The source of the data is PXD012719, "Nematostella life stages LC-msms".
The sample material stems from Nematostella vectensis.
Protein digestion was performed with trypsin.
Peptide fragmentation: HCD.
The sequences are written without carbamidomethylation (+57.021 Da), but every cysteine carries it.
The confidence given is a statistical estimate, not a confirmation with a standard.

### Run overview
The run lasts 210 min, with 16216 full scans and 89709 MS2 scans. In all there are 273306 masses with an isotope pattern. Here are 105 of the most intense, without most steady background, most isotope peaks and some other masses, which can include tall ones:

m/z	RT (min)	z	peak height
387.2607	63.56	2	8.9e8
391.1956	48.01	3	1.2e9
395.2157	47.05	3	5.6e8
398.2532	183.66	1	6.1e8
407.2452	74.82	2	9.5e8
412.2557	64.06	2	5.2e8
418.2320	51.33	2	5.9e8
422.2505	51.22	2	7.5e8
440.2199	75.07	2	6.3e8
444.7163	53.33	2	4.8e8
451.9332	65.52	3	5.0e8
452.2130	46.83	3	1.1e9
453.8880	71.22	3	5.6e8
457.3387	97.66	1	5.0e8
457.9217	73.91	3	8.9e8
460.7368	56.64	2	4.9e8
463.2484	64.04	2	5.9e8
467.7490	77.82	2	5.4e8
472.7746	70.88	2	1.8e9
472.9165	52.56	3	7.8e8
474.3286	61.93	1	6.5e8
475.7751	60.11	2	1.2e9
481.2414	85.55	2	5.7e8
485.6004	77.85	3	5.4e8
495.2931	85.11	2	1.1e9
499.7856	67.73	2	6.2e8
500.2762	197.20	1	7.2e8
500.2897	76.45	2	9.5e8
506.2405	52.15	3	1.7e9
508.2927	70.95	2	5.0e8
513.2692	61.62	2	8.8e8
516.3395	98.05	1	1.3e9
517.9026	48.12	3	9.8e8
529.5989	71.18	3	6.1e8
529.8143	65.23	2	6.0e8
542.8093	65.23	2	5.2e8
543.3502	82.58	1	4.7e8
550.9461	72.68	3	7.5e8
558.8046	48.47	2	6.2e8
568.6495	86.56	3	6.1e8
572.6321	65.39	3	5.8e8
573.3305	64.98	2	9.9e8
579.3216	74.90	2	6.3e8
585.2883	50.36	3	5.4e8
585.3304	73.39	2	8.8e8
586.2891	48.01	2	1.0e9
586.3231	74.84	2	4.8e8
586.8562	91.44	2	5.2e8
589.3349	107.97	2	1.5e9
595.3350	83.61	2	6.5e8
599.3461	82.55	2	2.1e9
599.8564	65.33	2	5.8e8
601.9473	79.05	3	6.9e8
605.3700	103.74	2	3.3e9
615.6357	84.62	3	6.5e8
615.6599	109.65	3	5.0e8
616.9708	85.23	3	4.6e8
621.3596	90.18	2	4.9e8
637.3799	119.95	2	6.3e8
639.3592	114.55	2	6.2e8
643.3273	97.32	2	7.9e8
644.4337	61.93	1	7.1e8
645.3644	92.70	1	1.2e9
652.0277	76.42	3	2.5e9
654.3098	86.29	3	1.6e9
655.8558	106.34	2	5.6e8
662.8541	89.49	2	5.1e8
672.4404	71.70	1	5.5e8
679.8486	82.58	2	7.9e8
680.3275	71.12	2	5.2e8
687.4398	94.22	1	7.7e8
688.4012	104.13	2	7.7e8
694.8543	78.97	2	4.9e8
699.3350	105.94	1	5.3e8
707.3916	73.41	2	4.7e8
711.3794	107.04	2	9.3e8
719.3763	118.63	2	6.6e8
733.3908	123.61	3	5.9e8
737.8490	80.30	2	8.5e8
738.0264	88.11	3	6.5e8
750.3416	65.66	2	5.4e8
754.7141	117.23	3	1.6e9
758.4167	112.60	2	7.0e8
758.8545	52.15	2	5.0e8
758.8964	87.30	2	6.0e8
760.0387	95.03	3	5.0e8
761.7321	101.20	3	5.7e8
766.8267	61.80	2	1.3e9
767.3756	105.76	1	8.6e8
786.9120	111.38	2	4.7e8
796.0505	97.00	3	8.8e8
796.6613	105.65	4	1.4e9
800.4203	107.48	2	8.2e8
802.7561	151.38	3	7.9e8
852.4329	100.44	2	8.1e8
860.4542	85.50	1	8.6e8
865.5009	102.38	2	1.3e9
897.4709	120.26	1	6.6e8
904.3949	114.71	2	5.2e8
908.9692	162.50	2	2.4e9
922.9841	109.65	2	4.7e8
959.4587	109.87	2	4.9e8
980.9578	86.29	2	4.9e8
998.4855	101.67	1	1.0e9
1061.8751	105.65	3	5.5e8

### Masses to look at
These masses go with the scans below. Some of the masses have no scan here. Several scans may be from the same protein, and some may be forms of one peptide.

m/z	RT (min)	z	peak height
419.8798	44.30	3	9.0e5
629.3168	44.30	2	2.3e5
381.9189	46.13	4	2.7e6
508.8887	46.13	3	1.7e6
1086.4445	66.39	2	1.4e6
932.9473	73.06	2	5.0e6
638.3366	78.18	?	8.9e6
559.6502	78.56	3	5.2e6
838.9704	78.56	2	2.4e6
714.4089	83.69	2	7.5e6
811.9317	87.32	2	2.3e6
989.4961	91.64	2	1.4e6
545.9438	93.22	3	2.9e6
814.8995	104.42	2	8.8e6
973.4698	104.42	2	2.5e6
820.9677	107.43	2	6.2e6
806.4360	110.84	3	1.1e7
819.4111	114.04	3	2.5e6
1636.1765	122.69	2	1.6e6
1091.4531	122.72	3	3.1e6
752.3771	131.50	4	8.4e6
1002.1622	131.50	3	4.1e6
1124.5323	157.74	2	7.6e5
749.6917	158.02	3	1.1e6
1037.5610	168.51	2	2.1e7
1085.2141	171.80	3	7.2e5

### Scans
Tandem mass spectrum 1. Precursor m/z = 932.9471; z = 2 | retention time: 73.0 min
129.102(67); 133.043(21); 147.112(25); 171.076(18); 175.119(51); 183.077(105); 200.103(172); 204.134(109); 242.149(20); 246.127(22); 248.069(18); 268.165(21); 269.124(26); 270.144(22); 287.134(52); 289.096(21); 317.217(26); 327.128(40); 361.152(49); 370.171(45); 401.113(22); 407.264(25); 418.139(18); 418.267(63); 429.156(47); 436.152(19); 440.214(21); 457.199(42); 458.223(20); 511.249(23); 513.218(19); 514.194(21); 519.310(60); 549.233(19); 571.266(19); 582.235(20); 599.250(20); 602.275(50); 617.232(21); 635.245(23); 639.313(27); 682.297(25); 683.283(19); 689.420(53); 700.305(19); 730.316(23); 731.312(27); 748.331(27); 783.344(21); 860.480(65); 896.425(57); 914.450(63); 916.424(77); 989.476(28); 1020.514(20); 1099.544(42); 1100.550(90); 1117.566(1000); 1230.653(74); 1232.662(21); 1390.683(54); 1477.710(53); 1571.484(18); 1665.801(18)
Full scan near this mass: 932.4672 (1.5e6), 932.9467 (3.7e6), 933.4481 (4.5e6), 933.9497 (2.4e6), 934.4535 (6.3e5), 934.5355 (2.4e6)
Putative peptide: AQSTSCIPCGNGLTTLGK
Match probability: 99%
Could also be: nothing close
Peak identities:
ion	m/z
y1	147.112
y2	204.134
y3	317.217
y4	418.267
y5	519.310
y7	689.420
y9	860.480
y10	1020.514
y11	1117.566
y12	1230.653
y13	1390.683
y14	1477.710
y16	1665.801
b2	200.103
b3	287.134
b6	635.245
b7	748.331
y1-H2O	129.102
y11-H2O	1099.544
y11-NH3	1100.550
b2-NH3	183.077
b3-H2O	269.124
b4-H2O	370.171
b5-H2O	457.199
b6-H2O	617.232
b7-H2O	730.316
int. SC	248.069
int. SCI	361.152
int. PCGN	429.156
int. STSC	436.152
immonium C(cam)	133.043

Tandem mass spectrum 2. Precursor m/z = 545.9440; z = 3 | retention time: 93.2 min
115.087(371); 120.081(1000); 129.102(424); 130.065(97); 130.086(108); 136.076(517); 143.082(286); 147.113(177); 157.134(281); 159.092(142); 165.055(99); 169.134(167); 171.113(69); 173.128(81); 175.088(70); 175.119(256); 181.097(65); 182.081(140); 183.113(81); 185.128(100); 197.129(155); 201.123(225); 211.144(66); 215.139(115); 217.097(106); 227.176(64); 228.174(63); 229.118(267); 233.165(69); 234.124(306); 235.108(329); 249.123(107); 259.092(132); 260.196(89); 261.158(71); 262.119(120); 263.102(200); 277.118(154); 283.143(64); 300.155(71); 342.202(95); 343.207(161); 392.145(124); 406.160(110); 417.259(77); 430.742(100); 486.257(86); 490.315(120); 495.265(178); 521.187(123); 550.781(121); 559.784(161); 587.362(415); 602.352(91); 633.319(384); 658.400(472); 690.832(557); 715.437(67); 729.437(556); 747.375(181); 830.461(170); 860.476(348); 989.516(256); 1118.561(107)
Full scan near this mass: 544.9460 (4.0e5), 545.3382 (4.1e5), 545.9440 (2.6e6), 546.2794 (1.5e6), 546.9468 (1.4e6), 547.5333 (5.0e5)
Putative peptide: AAIDFEEMAAGLNKR
Match probability: 99%
Could also be: nothing close
Peak identities:
ion	m/z
y1	175.119
y3	417.259
y5	587.362
y6	658.400
y7	729.437
y8	860.476
y8++	430.742
y9	989.516
y9++	495.265
y10	1118.561
y10++	559.784
y11++	633.319
y12++	690.832
y13++	747.375
b2	143.082
y9-H2O++	486.257
y10-H2O++	550.781
a2	115.087
a3	228.174
int. AI-CO	157.134
int. GL	171.113
int. AI	185.128
int. ID-CO	201.123
int. ID	229.118
int. DF-CO	235.108
int. FE-CO	249.123
int. EE	259.092
int. DF	263.102
int. FE	277.118
int. AID	300.155
int. DFE	392.145
int. FEE	406.160
int. DFEE	521.187
immonium F	120.081

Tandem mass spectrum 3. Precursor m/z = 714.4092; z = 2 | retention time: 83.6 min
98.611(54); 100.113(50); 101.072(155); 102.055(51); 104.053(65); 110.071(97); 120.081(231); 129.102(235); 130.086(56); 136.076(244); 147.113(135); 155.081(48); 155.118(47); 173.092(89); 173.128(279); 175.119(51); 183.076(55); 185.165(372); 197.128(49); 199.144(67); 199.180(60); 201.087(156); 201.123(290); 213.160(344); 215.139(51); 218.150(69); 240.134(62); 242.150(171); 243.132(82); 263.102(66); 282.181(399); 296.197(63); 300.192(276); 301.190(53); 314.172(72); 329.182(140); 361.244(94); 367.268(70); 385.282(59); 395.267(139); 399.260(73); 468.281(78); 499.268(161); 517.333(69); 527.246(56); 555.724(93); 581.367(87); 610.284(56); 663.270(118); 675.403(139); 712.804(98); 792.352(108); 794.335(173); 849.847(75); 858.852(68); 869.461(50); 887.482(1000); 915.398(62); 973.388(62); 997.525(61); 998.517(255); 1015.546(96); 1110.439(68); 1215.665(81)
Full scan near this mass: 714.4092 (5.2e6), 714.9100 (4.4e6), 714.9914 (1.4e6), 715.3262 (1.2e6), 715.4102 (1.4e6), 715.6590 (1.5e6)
Putative peptide: VLSIQPDGTGVTIK
Match probability: 99%
Could also be: nothing close
Peak identities:
ion	m/z
y1	147.113
y3	361.244
y5	517.333
y7	675.403
y9	887.482
y10	1015.546
y12	1215.665
b2	213.160
b3	300.192
y1-H2O	129.102
y1-NH3	130.086
y10-H2O	997.525
y10-NH3	998.517
y10-H2O++	499.268
b3-H2O	282.181
b4-H2O	395.267
a2	185.165
int. LS-CO	173.128
int. TI-H2O	197.128
int. LS	201.123
int. TI	215.139
int. IQ	242.150
int. SIQ	329.182
int. PDGTGV	527.246
immonium Q	101.072

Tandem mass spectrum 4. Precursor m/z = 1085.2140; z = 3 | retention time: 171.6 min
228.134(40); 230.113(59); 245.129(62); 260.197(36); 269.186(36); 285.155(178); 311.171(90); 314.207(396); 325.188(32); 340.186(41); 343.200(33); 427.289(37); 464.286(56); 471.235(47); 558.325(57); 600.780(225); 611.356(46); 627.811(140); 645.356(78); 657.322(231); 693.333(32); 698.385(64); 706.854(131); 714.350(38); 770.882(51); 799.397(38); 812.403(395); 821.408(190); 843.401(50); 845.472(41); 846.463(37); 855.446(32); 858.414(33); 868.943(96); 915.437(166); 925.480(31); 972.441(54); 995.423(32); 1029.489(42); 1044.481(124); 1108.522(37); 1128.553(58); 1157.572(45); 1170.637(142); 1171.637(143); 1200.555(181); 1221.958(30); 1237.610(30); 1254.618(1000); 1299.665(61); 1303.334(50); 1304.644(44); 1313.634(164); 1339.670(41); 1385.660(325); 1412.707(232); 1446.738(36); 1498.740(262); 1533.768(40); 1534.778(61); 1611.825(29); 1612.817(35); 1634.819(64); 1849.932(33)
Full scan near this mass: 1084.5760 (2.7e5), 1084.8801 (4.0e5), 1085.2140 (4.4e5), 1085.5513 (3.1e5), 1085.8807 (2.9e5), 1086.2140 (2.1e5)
Putative peptide: NGIWDKEELDLVQTILMPIEGCSFGFLK with an M+1 precursor
Match probability: 99%
Could also be: nothing close
Peak identities:
ion	m/z
y2	260.197
y4	464.286
y5	611.356
y6	698.385
y7	858.414
y8	915.437
y9	1044.481
y10	1157.572
y11	1254.618
y11++	627.811
y12	1385.660
y12++	693.333
y13	1498.740
y14	1611.825
b3	285.155
b4	471.235
b6	714.350
b7	843.401
b8	972.441
b10	1200.555
b10++	600.780
b11	1313.634
b11++	657.322
b12	1412.707
b12++	706.854
b13++	770.882
b14++	821.408
b14-H2O++	812.403
b15-H2O++	868.943
b16-H2O++	925.480
int. VQ	228.134
int. QT	230.113
int. LM	245.129
int. QTI-H2O	325.188
int. PIE	340.186
int. QTI	343.200
y14 isotope	1612.817

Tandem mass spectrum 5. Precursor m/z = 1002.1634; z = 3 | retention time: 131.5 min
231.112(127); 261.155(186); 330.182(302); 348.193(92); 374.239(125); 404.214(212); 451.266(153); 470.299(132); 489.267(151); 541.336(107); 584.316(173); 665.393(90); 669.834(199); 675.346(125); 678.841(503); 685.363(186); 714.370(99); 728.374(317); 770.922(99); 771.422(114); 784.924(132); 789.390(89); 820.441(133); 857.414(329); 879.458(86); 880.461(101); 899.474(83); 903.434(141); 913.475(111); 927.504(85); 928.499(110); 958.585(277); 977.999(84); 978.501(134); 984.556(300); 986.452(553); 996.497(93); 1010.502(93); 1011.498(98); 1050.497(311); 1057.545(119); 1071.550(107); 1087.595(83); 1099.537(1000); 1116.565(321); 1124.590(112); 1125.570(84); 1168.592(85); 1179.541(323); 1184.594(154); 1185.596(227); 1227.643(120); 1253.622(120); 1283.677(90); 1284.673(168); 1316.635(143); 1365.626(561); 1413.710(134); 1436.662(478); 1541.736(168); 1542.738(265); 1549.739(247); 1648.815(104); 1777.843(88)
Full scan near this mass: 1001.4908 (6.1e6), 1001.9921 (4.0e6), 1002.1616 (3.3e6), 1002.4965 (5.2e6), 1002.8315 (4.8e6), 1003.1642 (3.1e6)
Putative peptide: RGEQLTGDEIKEVLAWEFNNWDLNK
Match probability: 99%
Could also be: nothing close
Peak identities:
ion	m/z
y2	261.155
y3	374.239
y4	489.267
y5	675.346
y6	789.390
y7	903.434
y8	1050.497
y9	1179.541
y10	1365.626
y11	1436.662
y12	1549.739
y13	1648.815
y14	1777.843
b5	584.316
b6	685.363
b8	857.414
b9	986.452
b10	1099.537
b11	1227.643
b12++	678.841
b13++	728.374
b14++	784.924
b15++	820.441
b16++	913.475
b17++	977.999
b12-H2O++	669.834
a10	1071.550
prec-NH3+++	996.497
int. IKEV	470.299
b17++ isotope	978.501
Looks chimeric with: FTVLCQELMNTFIAEGK, 2+, precursor 1000.99. Ions: b3 348.193, y4 404.214, y8 879.458, y9 1010.502

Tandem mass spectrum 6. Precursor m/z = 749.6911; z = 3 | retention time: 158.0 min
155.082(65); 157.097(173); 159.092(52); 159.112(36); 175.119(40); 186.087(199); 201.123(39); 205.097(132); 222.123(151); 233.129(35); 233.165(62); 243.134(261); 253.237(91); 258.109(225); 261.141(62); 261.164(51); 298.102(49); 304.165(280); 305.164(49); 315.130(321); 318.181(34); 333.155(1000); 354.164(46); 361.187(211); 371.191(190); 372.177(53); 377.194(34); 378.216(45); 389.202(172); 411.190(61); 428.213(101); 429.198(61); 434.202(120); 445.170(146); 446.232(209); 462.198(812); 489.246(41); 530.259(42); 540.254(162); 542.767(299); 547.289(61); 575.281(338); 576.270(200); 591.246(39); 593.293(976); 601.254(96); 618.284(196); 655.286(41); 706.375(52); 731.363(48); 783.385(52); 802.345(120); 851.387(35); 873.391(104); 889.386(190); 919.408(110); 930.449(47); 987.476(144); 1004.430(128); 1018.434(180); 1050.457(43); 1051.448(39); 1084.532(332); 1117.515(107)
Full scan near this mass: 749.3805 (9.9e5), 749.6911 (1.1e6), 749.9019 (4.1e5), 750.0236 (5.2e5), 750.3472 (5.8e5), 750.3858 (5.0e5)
Putative peptide: MGPFGQIMGMIPGFSSDFLSK
Match probability: 85%
Could also be: another sequence or form - 15%
Peak identities:
ion	m/z
y5++	305.164
y7	783.385
y8	930.449
y9	987.476
y10	1084.532
y10++	542.767
b7	731.363
b9	919.408
b10	1050.457
b6-NH3	601.254

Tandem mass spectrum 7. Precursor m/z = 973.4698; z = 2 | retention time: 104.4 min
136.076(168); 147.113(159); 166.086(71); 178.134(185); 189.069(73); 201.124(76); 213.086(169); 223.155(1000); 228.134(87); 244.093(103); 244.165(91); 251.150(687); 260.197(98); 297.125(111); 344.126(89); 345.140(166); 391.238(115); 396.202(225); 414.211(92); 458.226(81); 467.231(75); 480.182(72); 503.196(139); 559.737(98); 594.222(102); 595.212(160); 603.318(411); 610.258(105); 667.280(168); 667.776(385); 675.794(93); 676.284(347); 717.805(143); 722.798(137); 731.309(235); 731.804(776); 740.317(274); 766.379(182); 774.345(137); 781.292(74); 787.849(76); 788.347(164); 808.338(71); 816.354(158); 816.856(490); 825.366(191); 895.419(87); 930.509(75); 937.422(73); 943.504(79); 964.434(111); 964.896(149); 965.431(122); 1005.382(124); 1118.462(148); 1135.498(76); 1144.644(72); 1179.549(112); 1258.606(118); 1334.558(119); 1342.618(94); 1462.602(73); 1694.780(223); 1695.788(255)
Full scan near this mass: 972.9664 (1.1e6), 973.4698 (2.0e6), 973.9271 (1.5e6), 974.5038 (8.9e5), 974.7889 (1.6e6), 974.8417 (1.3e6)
Putative peptide: HIYCLSYLEYPDMLK with an M+1 precursor
Match probability: 99%
Could also be: nothing close
Peak identities:
ion	m/z
y1	147.113
y2	260.197
y3	391.238
y5	603.318
y6	766.379
y7	895.419
y10	1258.606
y13	1694.780
b2	251.150
b3	414.211
b7	937.422
b9	1179.549
b10	1342.618
b3-H2O	396.202
a2	223.155
int. PDM	344.126
immonium Y	136.076
y13 isotope	1695.788

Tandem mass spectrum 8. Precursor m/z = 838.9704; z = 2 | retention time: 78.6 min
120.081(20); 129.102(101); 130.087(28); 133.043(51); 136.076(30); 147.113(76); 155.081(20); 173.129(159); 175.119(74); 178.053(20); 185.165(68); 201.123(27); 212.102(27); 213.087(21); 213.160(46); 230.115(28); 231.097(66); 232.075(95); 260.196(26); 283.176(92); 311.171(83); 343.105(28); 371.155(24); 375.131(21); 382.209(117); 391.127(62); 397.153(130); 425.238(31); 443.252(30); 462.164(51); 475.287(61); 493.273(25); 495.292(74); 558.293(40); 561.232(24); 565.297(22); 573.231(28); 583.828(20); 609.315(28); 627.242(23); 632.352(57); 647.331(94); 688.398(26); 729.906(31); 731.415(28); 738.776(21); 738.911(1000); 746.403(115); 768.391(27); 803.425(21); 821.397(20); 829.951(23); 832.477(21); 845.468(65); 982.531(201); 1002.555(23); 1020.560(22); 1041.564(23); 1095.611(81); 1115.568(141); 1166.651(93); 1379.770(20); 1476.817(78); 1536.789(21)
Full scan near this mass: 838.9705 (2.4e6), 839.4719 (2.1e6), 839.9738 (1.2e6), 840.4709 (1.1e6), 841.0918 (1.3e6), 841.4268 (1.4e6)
Putative peptide: SLPGGVAIHVVGDNTLK
Match probability: 99%
Could also be: nothing close
Peak identities:
ion	m/z
y1	147.113
y2	260.196
y4	475.287
y6	647.331
y7	746.403
y8	845.468
y9	982.531
y10	1095.611
y11	1166.651
y11++	583.828
y14	1379.770
y15	1476.817
y15++	738.911
b2	201.123
y1-H2O	129.102
y1-NH3	130.087
y15-H2O++	729.906
b6-H2O	493.273
a2	173.129
int. PG	155.081
int. PGG	212.102
int. PGGV	311.171
int. PGGVA	382.209
int. PGGVAI	495.292

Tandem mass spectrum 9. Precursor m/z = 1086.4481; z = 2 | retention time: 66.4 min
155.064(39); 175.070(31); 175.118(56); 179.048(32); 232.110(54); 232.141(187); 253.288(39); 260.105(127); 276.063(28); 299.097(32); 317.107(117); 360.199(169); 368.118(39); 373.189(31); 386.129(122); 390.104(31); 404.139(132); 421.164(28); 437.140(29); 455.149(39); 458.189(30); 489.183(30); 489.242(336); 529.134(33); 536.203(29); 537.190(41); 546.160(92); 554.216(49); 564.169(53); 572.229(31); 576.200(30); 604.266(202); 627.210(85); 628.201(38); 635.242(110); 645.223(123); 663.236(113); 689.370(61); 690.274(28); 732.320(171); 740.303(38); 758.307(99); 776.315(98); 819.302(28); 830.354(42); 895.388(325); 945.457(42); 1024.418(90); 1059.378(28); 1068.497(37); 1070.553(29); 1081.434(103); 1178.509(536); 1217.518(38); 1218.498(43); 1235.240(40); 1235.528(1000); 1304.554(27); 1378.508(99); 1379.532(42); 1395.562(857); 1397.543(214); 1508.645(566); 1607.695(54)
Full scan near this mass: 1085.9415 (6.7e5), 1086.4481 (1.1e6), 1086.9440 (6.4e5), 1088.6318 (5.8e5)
Putative peptide: SSGGDCVLCGPGEYQDEQGR with an M+1 precursor
Match probability: 99%
Could also be: nothing close
Peak identities:
ion	m/z
y1	175.118
y2	232.141
y3	360.199
y4	489.242
y5	604.266
y6	732.320
y7	895.388
y8	1024.418
y9	1081.434
y10	1178.509
y11	1235.528
y12	1395.562
y13	1508.645
y14	1607.695
b2	175.070
b5	404.139
b6	564.169
b7	663.236
b8	776.315
y11-H2O	1217.518
y11-NH3	1218.498
y12-NH3	1378.508
b5-H2O	386.129
b6-H2O	546.160
b7-H2O	645.223
b8-H2O	758.307
a7	635.242
int. CV-CO	232.110
int. CV	260.105
int. DC	276.063
int. SGGD	317.107
int. CVL	373.189
int. GGDC	390.104
int. PGEYQD	690.274

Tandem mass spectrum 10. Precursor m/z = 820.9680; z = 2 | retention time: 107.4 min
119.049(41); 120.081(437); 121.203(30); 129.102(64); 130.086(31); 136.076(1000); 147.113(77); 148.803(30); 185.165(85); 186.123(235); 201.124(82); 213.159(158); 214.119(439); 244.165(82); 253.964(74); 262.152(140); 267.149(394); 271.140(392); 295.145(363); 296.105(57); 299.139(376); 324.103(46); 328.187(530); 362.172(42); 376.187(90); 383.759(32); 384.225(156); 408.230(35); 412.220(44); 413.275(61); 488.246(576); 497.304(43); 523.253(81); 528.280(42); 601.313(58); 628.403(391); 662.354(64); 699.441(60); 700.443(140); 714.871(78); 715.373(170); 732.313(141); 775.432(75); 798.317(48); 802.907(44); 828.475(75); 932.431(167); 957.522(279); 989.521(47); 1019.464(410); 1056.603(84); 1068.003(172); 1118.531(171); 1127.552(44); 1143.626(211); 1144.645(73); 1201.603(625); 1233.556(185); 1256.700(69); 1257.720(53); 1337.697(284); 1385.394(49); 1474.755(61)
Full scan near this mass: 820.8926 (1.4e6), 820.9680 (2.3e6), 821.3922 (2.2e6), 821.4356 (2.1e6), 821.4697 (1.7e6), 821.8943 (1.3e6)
Putative peptide: NVGLLSVEEAPGLTLK with an M+1 precursor
Match probability: 99%
Could also be: nothing close
Peak identities:
ion	m/z
y1	147.113
y6	628.403
y7	699.441
y8	828.475
y9	957.522
y10	1056.603
y11	1143.626
y12	1256.700
b2	214.119
b3	271.140
b4	384.225
b5	497.304
y1-H2O	129.102
y1-NH3	130.086
a2	186.123
int. LLSV	413.275
y7 isotope	700.443

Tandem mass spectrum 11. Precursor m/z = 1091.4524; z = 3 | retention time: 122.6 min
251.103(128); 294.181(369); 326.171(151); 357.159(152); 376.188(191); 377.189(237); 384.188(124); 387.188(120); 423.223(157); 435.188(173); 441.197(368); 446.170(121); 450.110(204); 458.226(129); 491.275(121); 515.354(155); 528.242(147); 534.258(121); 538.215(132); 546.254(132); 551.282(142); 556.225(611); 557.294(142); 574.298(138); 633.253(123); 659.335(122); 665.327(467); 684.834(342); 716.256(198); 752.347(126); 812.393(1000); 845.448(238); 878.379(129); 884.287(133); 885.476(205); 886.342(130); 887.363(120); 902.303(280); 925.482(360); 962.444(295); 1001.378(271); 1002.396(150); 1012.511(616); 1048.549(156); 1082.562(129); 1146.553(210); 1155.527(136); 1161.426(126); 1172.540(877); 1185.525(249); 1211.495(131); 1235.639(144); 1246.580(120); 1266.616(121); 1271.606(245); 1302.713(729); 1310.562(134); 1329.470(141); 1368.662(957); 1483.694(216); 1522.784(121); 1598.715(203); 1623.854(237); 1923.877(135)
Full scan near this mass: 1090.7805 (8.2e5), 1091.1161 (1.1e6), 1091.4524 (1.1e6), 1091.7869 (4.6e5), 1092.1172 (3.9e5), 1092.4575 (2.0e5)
Putative peptide: SYTTCECPTSCPDLDDPVCSIFNQEFK with an M+2 precursor
Match probability: 99%
Could also be: nothing close
Peak identities:
ion	m/z
y2	294.181
y3	423.223
y4	551.282
y5	665.327
y6	812.393
y7	925.482
y8	1012.511
y9	1172.540
y10	1271.606
y11	1368.662
y11++	684.834
y12	1483.694
y13	1598.715
y16	1923.877
y16++	962.444
b2	251.103
b7	902.303
y4-NH3	534.258
b4-H2O	435.188
b7-H2O	884.287
int. PDL	326.171
int. PVC	357.159
int. PDLD	441.197
int. CPTS	446.170
int. CEC	450.110
int. PDLDD	556.225

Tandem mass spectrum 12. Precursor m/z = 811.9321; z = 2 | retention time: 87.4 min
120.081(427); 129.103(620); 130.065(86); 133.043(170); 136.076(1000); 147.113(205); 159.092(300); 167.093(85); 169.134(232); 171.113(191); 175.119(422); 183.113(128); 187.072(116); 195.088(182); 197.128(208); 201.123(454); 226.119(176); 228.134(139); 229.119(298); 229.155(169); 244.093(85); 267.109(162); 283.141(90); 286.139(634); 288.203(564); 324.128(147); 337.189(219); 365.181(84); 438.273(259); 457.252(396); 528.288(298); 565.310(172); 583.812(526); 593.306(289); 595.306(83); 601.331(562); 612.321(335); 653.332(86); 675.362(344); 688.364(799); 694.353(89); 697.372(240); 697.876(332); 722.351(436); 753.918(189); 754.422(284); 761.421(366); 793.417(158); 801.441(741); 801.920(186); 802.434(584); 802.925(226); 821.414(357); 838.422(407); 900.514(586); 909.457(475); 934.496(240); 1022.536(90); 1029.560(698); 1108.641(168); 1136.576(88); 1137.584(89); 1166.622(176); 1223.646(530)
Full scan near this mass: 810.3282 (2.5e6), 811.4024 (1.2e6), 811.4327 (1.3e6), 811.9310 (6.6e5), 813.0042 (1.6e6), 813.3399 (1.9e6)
Putative peptide: DLGIGHEVLSPSELR with an M+1 precursor
Match probability: 99%
Could also be: nothing close
Peak identities:
ion	m/z
y1	175.119
y2	288.203
y5	601.331
y6	688.364
y7	801.441
y8	900.514
y9	1029.560
y10	1166.622
y10++	583.812
y11	1223.646
y11++	612.321
y13++	697.372
y14++	753.918
b2	229.119
b3	286.139
b6	593.306
b7	722.351
b8	821.414
b9	934.496
a2	201.123
a6	565.310
a7	694.353
a8	793.417
prec-H2O++	802.434
prec-NH3++	802.925
int. GH-CO	167.093
int. LG	171.113
int. GH	195.088
int. GIG	228.134
int. HE	267.109
int. GHE	324.128
y13++ isotope	697.876
y14++ isotope	754.422

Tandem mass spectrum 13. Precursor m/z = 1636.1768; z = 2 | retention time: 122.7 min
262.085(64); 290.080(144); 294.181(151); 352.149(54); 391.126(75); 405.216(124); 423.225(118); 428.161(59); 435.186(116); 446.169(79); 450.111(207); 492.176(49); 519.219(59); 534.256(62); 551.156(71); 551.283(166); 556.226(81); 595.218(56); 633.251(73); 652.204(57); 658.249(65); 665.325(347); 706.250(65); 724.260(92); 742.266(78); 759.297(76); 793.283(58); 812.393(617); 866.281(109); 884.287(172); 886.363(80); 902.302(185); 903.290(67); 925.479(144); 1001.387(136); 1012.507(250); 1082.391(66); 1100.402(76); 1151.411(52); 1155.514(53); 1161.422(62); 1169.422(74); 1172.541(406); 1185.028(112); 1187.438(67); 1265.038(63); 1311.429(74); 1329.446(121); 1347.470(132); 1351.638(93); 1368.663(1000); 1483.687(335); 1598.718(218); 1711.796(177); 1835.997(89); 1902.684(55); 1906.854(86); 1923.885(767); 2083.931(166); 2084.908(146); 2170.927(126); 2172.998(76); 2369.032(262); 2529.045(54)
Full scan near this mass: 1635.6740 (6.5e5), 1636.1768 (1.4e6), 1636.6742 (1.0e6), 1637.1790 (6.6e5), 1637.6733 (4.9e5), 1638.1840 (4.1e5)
Putative peptide: SYTTCECPTSCPDLDDPVCSIFNQEFK with an M+1 precursor
Match probability: 99%
Could also be: nothing close
Peak identities:
ion	m/z
y2	294.181
y3	423.225
y4	551.283
y5	665.325
y6	812.393
y7	925.479
y8	1012.507
y9	1172.541
y11	1368.663
y12	1483.687
y13	1598.718
y14	1711.796
y16	1923.885
y17	2083.931
y18	2170.927
y20	2369.032
y20++	1185.028
y21	2529.045
y21++	1265.038
b3	352.149
b6	742.266
b7	902.302
b9	1100.402
b10	1187.438
b11	1347.470
b16	1902.684
y3-H2O	405.216
y4-NH3	534.256
y9-NH3	1155.514
y11-NH3	1351.638
y16-NH3	1906.854
b4-H2O	435.186
b5-H2O	595.218
b6-H2O	724.260
b7-H2O	884.287
b9-H2O	1082.391
b10-H2O	1169.422
b11-H2O	1329.446
int. TC	262.085
int. CE	290.080
int. TCE	391.126
int. CPTS	446.169
int. CEC	450.111
int. TTCE	492.176
int. FNQE	519.219
int. TCEC	551.156
int. PDLDD	556.226
int. PTSCPD	658.249

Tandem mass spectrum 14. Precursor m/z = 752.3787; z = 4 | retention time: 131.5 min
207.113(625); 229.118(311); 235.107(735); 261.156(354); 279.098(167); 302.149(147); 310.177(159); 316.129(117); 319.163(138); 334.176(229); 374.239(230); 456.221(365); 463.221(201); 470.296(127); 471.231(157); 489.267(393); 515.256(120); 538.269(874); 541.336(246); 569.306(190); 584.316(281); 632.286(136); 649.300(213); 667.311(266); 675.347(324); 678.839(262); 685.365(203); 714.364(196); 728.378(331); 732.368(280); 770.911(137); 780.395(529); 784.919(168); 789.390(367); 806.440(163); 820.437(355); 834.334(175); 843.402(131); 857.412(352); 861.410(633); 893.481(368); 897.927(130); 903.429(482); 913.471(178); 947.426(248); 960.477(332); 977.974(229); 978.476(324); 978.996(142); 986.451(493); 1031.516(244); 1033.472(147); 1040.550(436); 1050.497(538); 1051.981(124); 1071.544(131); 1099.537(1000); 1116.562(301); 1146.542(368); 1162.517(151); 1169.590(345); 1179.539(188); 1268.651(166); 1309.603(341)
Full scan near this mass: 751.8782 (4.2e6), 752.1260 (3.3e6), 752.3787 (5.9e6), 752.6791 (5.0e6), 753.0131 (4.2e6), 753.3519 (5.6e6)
Putative peptide: RGEQLTGDEIKEVLAWEFNNWDLNK with an M+2 precursor
Match probability: 99%
Could also be: nothing close
Peak identities:
ion	m/z
y2	261.156
y3	374.239
y4	489.267
y5	675.347
y6	789.390
y7	903.429
y8	1050.497
y9	1179.539
b4	471.231
b5	584.316
b6	685.365
b8	857.412
b9	986.451
b10	1099.537
b12++	678.839
b13++	728.378
b14++	784.919
b15++	820.437
b16++	913.471
y8-NH3	1033.472
y9-NH3	1162.517
b6-H2O++	334.176
a10	1071.544
int. IKEV	470.296

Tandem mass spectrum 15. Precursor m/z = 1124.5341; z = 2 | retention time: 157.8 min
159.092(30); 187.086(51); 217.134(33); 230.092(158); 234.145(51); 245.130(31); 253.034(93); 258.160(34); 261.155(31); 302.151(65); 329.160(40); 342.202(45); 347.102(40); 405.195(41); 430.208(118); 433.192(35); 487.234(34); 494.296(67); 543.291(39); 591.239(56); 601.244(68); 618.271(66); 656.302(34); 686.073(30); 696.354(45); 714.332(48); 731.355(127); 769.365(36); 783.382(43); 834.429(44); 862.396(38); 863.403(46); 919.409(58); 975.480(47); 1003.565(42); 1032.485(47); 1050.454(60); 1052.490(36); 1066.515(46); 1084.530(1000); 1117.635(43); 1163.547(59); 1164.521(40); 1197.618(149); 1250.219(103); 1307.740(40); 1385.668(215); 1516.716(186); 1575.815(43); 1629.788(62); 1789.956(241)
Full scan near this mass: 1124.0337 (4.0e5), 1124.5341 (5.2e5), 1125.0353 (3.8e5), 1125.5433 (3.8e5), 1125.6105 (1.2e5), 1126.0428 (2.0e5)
Putative peptide: MGPFGQIMGMIPGFSSDFLSK with an M+1 precursor
Match probability: 99%
Could also be: nothing close
Peak identities:
ion	m/z
y2	234.145
y4	494.296
y6	696.354
y7	783.382
y10	1084.530
y11	1197.618
y13	1385.668
y14	1516.716
y15	1629.788
b4	433.192
b6	618.271
b7	731.355
b8	862.396
b9	919.409
b10	1050.454
b11	1163.547
y10-H2O	1066.515
b6-NH3	601.244
b7-NH3	714.332
a4	405.195
int. PF-CO	217.134
int. PF	245.130
int. GPF	302.151
int. PFGQ	430.208
int. PFGQI	543.291
int. PGFSSD	591.239
b8 isotope	863.403

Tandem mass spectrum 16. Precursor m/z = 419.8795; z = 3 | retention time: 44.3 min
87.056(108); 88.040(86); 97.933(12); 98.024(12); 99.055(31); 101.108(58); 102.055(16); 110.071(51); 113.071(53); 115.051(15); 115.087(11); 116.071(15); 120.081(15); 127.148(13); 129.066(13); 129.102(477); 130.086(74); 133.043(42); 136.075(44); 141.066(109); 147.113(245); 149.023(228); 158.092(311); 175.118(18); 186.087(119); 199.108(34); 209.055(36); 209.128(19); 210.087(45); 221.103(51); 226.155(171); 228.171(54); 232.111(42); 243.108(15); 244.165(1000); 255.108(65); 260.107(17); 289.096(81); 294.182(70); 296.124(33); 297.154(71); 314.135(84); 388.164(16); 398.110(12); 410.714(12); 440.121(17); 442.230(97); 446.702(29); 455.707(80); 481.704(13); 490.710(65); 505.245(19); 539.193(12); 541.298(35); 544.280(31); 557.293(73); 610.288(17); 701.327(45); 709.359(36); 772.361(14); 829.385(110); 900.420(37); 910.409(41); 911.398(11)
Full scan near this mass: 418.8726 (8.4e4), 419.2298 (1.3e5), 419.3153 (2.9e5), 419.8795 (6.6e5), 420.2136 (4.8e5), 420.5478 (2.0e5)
Putative peptide: NAGACVKPTDPK
Match probability: 90%
Could also be: nothing close
Peak identities:
ion	m/z
y1	147.113
y2	244.165
y5	557.293
b2	186.087
b3	243.108
y1-H2O	129.102
y1-NH3	130.086
y2-H2O	226.155
y4-H2O	442.230
a1	87.056
a2	158.092
int. AG	129.066
int. PT	199.108
int. VK	228.171
int. CV-CO	232.111
int. CV	260.107
int. GAC	289.096
int. PTD-H2O	296.124
int. PTD	314.135
int. GACV	388.164
immonium D	88.040
immonium K	101.108
immonium C(cam)	133.043

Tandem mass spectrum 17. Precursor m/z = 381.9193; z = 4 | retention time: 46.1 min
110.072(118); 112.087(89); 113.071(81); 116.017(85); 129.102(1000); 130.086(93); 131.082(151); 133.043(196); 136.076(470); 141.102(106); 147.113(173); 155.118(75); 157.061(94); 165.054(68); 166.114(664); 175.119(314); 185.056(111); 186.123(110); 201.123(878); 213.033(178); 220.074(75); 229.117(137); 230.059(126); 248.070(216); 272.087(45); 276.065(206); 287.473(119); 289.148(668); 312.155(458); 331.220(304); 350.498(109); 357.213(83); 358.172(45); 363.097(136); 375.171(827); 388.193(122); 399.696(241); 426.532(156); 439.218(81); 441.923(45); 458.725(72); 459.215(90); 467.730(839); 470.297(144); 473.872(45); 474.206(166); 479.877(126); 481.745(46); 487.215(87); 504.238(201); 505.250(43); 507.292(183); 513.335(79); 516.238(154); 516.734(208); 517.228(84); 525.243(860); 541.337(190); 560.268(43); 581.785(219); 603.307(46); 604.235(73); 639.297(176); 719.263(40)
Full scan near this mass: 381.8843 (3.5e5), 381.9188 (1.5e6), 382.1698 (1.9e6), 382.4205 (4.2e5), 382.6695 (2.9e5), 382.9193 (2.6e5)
Putative peptide: SCDLDGKGDMDRR
Match probability: 99%
Could also be: nothing close
Peak identities:
ion	m/z
y1	175.119
y2	331.220
y2++	166.114
y4++	289.148
y6++	375.171
y7++	439.218
y8++	467.730
y8+++	312.155
y9++	525.243
y9+++	350.498
y10++	581.785
y10+++	388.193
y11++	639.297
y11+++	426.532
y12+++	479.877
b2	248.070
b3	363.097
y8-H2O++	458.725
y8-NH3++	459.215
y9-H2O++	516.238
y9-NH3++	516.734
b2-H2O	230.059
a2	220.074
int. GK	186.123
int. DL-CO	201.123
int. DL	229.117
int. CD	276.065
int. DGKG	358.172
immonium R-NH3	112.087
immonium C(cam)	133.043

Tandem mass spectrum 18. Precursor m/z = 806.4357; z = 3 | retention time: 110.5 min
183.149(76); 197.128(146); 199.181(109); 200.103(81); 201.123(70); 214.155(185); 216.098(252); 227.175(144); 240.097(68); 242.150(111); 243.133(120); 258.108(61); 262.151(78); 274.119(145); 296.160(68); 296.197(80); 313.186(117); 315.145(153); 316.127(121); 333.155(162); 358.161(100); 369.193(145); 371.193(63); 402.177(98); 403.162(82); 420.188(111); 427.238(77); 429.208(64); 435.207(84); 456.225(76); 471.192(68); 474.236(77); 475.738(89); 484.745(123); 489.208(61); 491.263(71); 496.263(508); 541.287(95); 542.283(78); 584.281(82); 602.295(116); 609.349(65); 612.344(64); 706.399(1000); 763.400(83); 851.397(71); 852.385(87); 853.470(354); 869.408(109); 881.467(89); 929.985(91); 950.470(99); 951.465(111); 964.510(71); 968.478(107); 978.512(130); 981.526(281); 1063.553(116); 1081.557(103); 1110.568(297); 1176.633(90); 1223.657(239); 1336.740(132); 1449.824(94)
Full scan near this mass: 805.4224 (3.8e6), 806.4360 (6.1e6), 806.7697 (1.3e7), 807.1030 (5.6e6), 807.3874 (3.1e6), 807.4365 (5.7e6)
Putative peptide: QLAQNGQEVLLLEQFPLPHSR
Match probability: 99%
Could also be: nothing close
Peak identities:
ion	m/z
y2	262.151
y4	496.263
y5	609.349
y6	706.399
y7	853.470
y7++	427.238
y8	981.526
y8++	491.263
y9	1110.568
y10	1223.657
y11	1336.740
y12	1449.824
b2	242.150
b3	313.186
b8	869.408
b9	968.478
b10	1081.557
y8-NH3	964.510
b3-NH3	296.160
b8-H2O	851.397
b8-NH3	852.385
b9-H2O	950.470
b9-NH3	951.465
b10-H2O	1063.553
b11-H2O	1176.633
a2	214.155
int. LL-CO	199.181
int. AQ	200.103
int. LL	227.175
int. QE-H2O	240.097
int. LE	243.133
int. QE	258.108
int. LEQ	371.193

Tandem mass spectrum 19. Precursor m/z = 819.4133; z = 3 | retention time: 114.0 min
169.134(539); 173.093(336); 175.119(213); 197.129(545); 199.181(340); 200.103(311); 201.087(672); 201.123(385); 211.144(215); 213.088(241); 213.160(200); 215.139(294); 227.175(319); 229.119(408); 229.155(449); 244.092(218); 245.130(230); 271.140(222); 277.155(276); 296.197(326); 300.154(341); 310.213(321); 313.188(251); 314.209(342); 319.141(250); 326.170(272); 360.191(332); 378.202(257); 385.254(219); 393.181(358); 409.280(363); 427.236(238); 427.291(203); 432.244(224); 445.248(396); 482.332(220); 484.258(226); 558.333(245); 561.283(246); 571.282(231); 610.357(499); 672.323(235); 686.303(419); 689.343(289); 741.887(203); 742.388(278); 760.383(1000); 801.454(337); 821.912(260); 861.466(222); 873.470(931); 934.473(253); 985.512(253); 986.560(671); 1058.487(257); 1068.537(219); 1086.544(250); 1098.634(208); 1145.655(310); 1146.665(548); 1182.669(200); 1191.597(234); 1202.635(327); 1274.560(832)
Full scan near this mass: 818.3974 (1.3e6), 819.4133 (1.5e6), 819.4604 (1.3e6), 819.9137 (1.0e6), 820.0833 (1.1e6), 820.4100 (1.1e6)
Putative peptide: IPFYGSYTETDPVIIAQEGVEK
Match probability: 90%
Could also be: nothing close
Peak identities:
ion	m/z
y4	432.244
y5	561.283
y6	689.343
y7	760.383
y8	873.470
y9	986.560
y11	1182.669
b2	211.144
b9	1058.487
b11	1274.560
y6-NH3	672.323
int. PVI	310.213
int. IAQ	313.188

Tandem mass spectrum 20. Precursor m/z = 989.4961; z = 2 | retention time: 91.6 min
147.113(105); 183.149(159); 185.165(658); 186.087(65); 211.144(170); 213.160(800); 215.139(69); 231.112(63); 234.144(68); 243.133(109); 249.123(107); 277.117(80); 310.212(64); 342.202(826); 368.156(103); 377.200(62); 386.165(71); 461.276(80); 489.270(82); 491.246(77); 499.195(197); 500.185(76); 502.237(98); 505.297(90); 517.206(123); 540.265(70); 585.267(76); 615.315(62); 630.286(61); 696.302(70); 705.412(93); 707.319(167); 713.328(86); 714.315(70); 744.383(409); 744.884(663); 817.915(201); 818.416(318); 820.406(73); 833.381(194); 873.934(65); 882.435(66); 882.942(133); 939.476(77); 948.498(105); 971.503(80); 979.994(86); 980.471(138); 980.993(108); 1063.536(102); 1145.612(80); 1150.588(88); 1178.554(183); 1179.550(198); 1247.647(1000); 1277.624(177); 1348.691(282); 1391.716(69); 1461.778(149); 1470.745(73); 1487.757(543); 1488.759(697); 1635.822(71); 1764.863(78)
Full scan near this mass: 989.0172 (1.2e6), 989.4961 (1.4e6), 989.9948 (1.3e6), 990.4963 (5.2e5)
Putative peptide: EAANMLTPGSSDVSLTGISK
Match probability: 90%
Could also be: nothing close
Peak identities:
ion	m/z
y1	147.113
y2	234.144
y5	505.297
y7	705.412
y12	1150.588
y13	1247.647
y14	1348.691
y15	1461.778
b4	386.165
b5	517.206
b6	630.286
y13-H2O++	615.315
b4-H2O	368.156
b5-H2O	499.195
b5-NH3	500.185
b7-H2O	713.328
b7-NH3	714.315

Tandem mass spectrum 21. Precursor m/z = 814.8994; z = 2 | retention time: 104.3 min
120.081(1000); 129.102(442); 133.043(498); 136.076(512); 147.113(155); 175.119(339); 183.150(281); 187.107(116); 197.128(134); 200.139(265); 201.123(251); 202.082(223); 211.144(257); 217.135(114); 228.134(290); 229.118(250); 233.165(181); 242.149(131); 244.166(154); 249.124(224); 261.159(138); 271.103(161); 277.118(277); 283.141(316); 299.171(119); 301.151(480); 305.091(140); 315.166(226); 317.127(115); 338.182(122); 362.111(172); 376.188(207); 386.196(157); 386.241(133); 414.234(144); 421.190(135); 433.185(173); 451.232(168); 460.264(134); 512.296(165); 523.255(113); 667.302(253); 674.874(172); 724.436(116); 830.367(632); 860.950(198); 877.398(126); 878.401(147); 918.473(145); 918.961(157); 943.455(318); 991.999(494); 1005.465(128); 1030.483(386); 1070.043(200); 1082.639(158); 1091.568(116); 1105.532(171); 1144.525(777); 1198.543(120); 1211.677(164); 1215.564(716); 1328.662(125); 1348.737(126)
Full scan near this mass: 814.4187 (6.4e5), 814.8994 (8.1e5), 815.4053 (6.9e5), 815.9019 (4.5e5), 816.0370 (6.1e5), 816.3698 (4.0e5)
Putative peptide: VSNLANSIYSEFER
Match probability: 99%
Could also be: nothing close
Peak identities:
ion	m/z
y1	175.119
y3	451.232
y5	667.302
y6	830.367
y7	943.455
y8	1030.483
y9	1144.525
y10	1215.564
b2	187.107
b3	301.151
b4	414.234
y10-NH3	1198.543
b3-H2O	283.141
a4	386.241
int. NL-CO	200.139
int. SI	201.123
int. SN	202.082
int. NL	228.134
int. EF-CO	249.124
int. EF	277.118
int. NLA	299.171
int. SNL	315.166
immonium F	120.081
immonium Y	136.076

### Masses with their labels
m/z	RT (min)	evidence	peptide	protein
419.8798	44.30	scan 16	NAGACVKPTDPK	Kazal-like domain-containing protein (A7SPL6)
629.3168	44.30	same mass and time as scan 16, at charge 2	NAGACVKPTDPK	Kazal-like domain-containing protein (A7SPL6)
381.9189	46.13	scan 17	SCDLDGKGDMDRR	Kazal-like domain-containing protein (A7SPL6)
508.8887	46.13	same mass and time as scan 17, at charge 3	SCDLDGKGDMDRR	Kazal-like domain-containing protein (A7SPL6)
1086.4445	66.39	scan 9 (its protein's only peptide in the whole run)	SSGGDCVLCGPGEYQDEQGR with an M+1 precursor	Tyrosine-protein kinase ephrin type A/B receptor-like domain-containing protein (A7SJX0) (rests on one peptide)
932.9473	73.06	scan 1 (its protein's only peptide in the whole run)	AQSTSCIPCGNGLTTLGK	Tyrosine-protein kinase ephrin type A/B receptor-like domain-containing protein (A7SJX0) (rests on one peptide)
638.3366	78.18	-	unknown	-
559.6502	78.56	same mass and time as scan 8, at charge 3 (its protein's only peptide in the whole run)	SLPGGVAIHVVGDNTLK	THD domain-containing protein (A7RR53) (rests on one peptide)
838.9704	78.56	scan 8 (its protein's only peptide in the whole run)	SLPGGVAIHVVGDNTLK	THD domain-containing protein (A7RR53) (rests on one peptide)
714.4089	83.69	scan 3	VLSIQPDGTGVTIK	FAD dependent oxidoreductase domain-containing protein (A7RRI9)
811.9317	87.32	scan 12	DLGIGHEVLSPSELR with an M+1 precursor	FAD dependent oxidoreductase domain-containing protein (A7RRI9)
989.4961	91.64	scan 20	EAANMLTPGSSDVSLTGISK	C-Jun-amino-terminal kinase-interacting protein 4 (A7RNC5)
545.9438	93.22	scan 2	AAIDFEEMAAGLNKR	Signal recognition particle 54 kDa protein (A7RGP5)
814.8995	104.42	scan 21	VSNLANSIYSEFER	C-Jun-amino-terminal kinase-interacting protein 4 (A7RNC5)
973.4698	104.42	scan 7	HIYCLSYLEYPDMLK with an M+1 precursor	FAD dependent oxidoreductase domain-containing protein (A7RRI9)
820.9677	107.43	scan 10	NVGLLSVEEAPGLTLK with an M+1 precursor	FAD dependent oxidoreductase domain-containing protein (A7RRI9)
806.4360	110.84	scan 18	QLAQNGQEVLLLEQFPLPHSR	FAD dependent oxidoreductase domain-containing protein (A7RRI9)
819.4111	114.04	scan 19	IPFYGSYTETDPVIIAQEGVEK	Signal recognition particle 54 kDa protein (A7RGP5)
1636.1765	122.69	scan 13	SYTTCECPTSCPDLDDPVCSIFNQEFK with an M+1 precursor	Kazal-like domain-containing protein (A7SPL6)
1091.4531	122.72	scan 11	SYTTCECPTSCPDLDDPVCSIFNQEFK with an M+2 precursor	Kazal-like domain-containing protein (A7SPL6)
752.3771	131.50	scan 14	RGEQLTGDEIKEVLAWEFNNWDLNK with an M+2 precursor	Kazal-like domain-containing protein (A7SPL6)
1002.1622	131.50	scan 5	RGEQLTGDEIKEVLAWEFNNWDLNK	Kazal-like domain-containing protein (A7SPL6)
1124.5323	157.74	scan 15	MGPFGQIMGMIPGFSSDFLSK with an M+1 precursor	Signal recognition particle 54 kDa protein (A7RGP5)
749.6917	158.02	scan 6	MGPFGQIMGMIPGFSSDFLSK	Signal recognition particle 54 kDa protein (A7RGP5)
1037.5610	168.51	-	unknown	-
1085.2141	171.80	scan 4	NGIWDKEELDLVQTILMPIEGCSFGFLK with an M+1 precursor	Kazal-like domain-containing protein (A7SPL6)

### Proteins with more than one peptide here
- Scans 1 and 9: 2 peptides of Tyrosine-protein kinase ephrin type A/B receptor-like domain-containing protein (NEMVEDRAFT_v1g120928, A7SJX0). These scans cover residues 1-20 and 71-88 of its 107 residues.
- Scans 2, 6, 15 and 19: 3 peptides of Signal recognition particle 54 kDa protein (NEMVEDRAFT_v1g238119, A7RGP5). These scans cover residues 58-72, 157-178 and 342-362 of its 498 residues.
- Scans 3, 7, 10, 12 and 18: 5 peptides of FAD dependent oxidoreductase domain-containing protein (NEMVEDRAFT_v1g161912, A7RRI9). These scans cover residues 24-44, 89-104, 112-126, 175-188 and 256-270 of its 391 residues.
- Scans 4, 5, 11, 13, 14, 16 and 17: 5 peptides of Kazal-like domain-containing protein (NEMVEDRAFT_v1g215469, A7SPL6). These scans cover residues 48-74, 94-105 and 145-210 of its 230 residues.
- Scans 20 and 21: 2 peptides of C-Jun-amino-terminal kinase-interacting protein 4 (NEMVEDRAFT_v1g87399, A7RNC5). These scans cover residues 27-40 and 243-262 of its 1111 residues.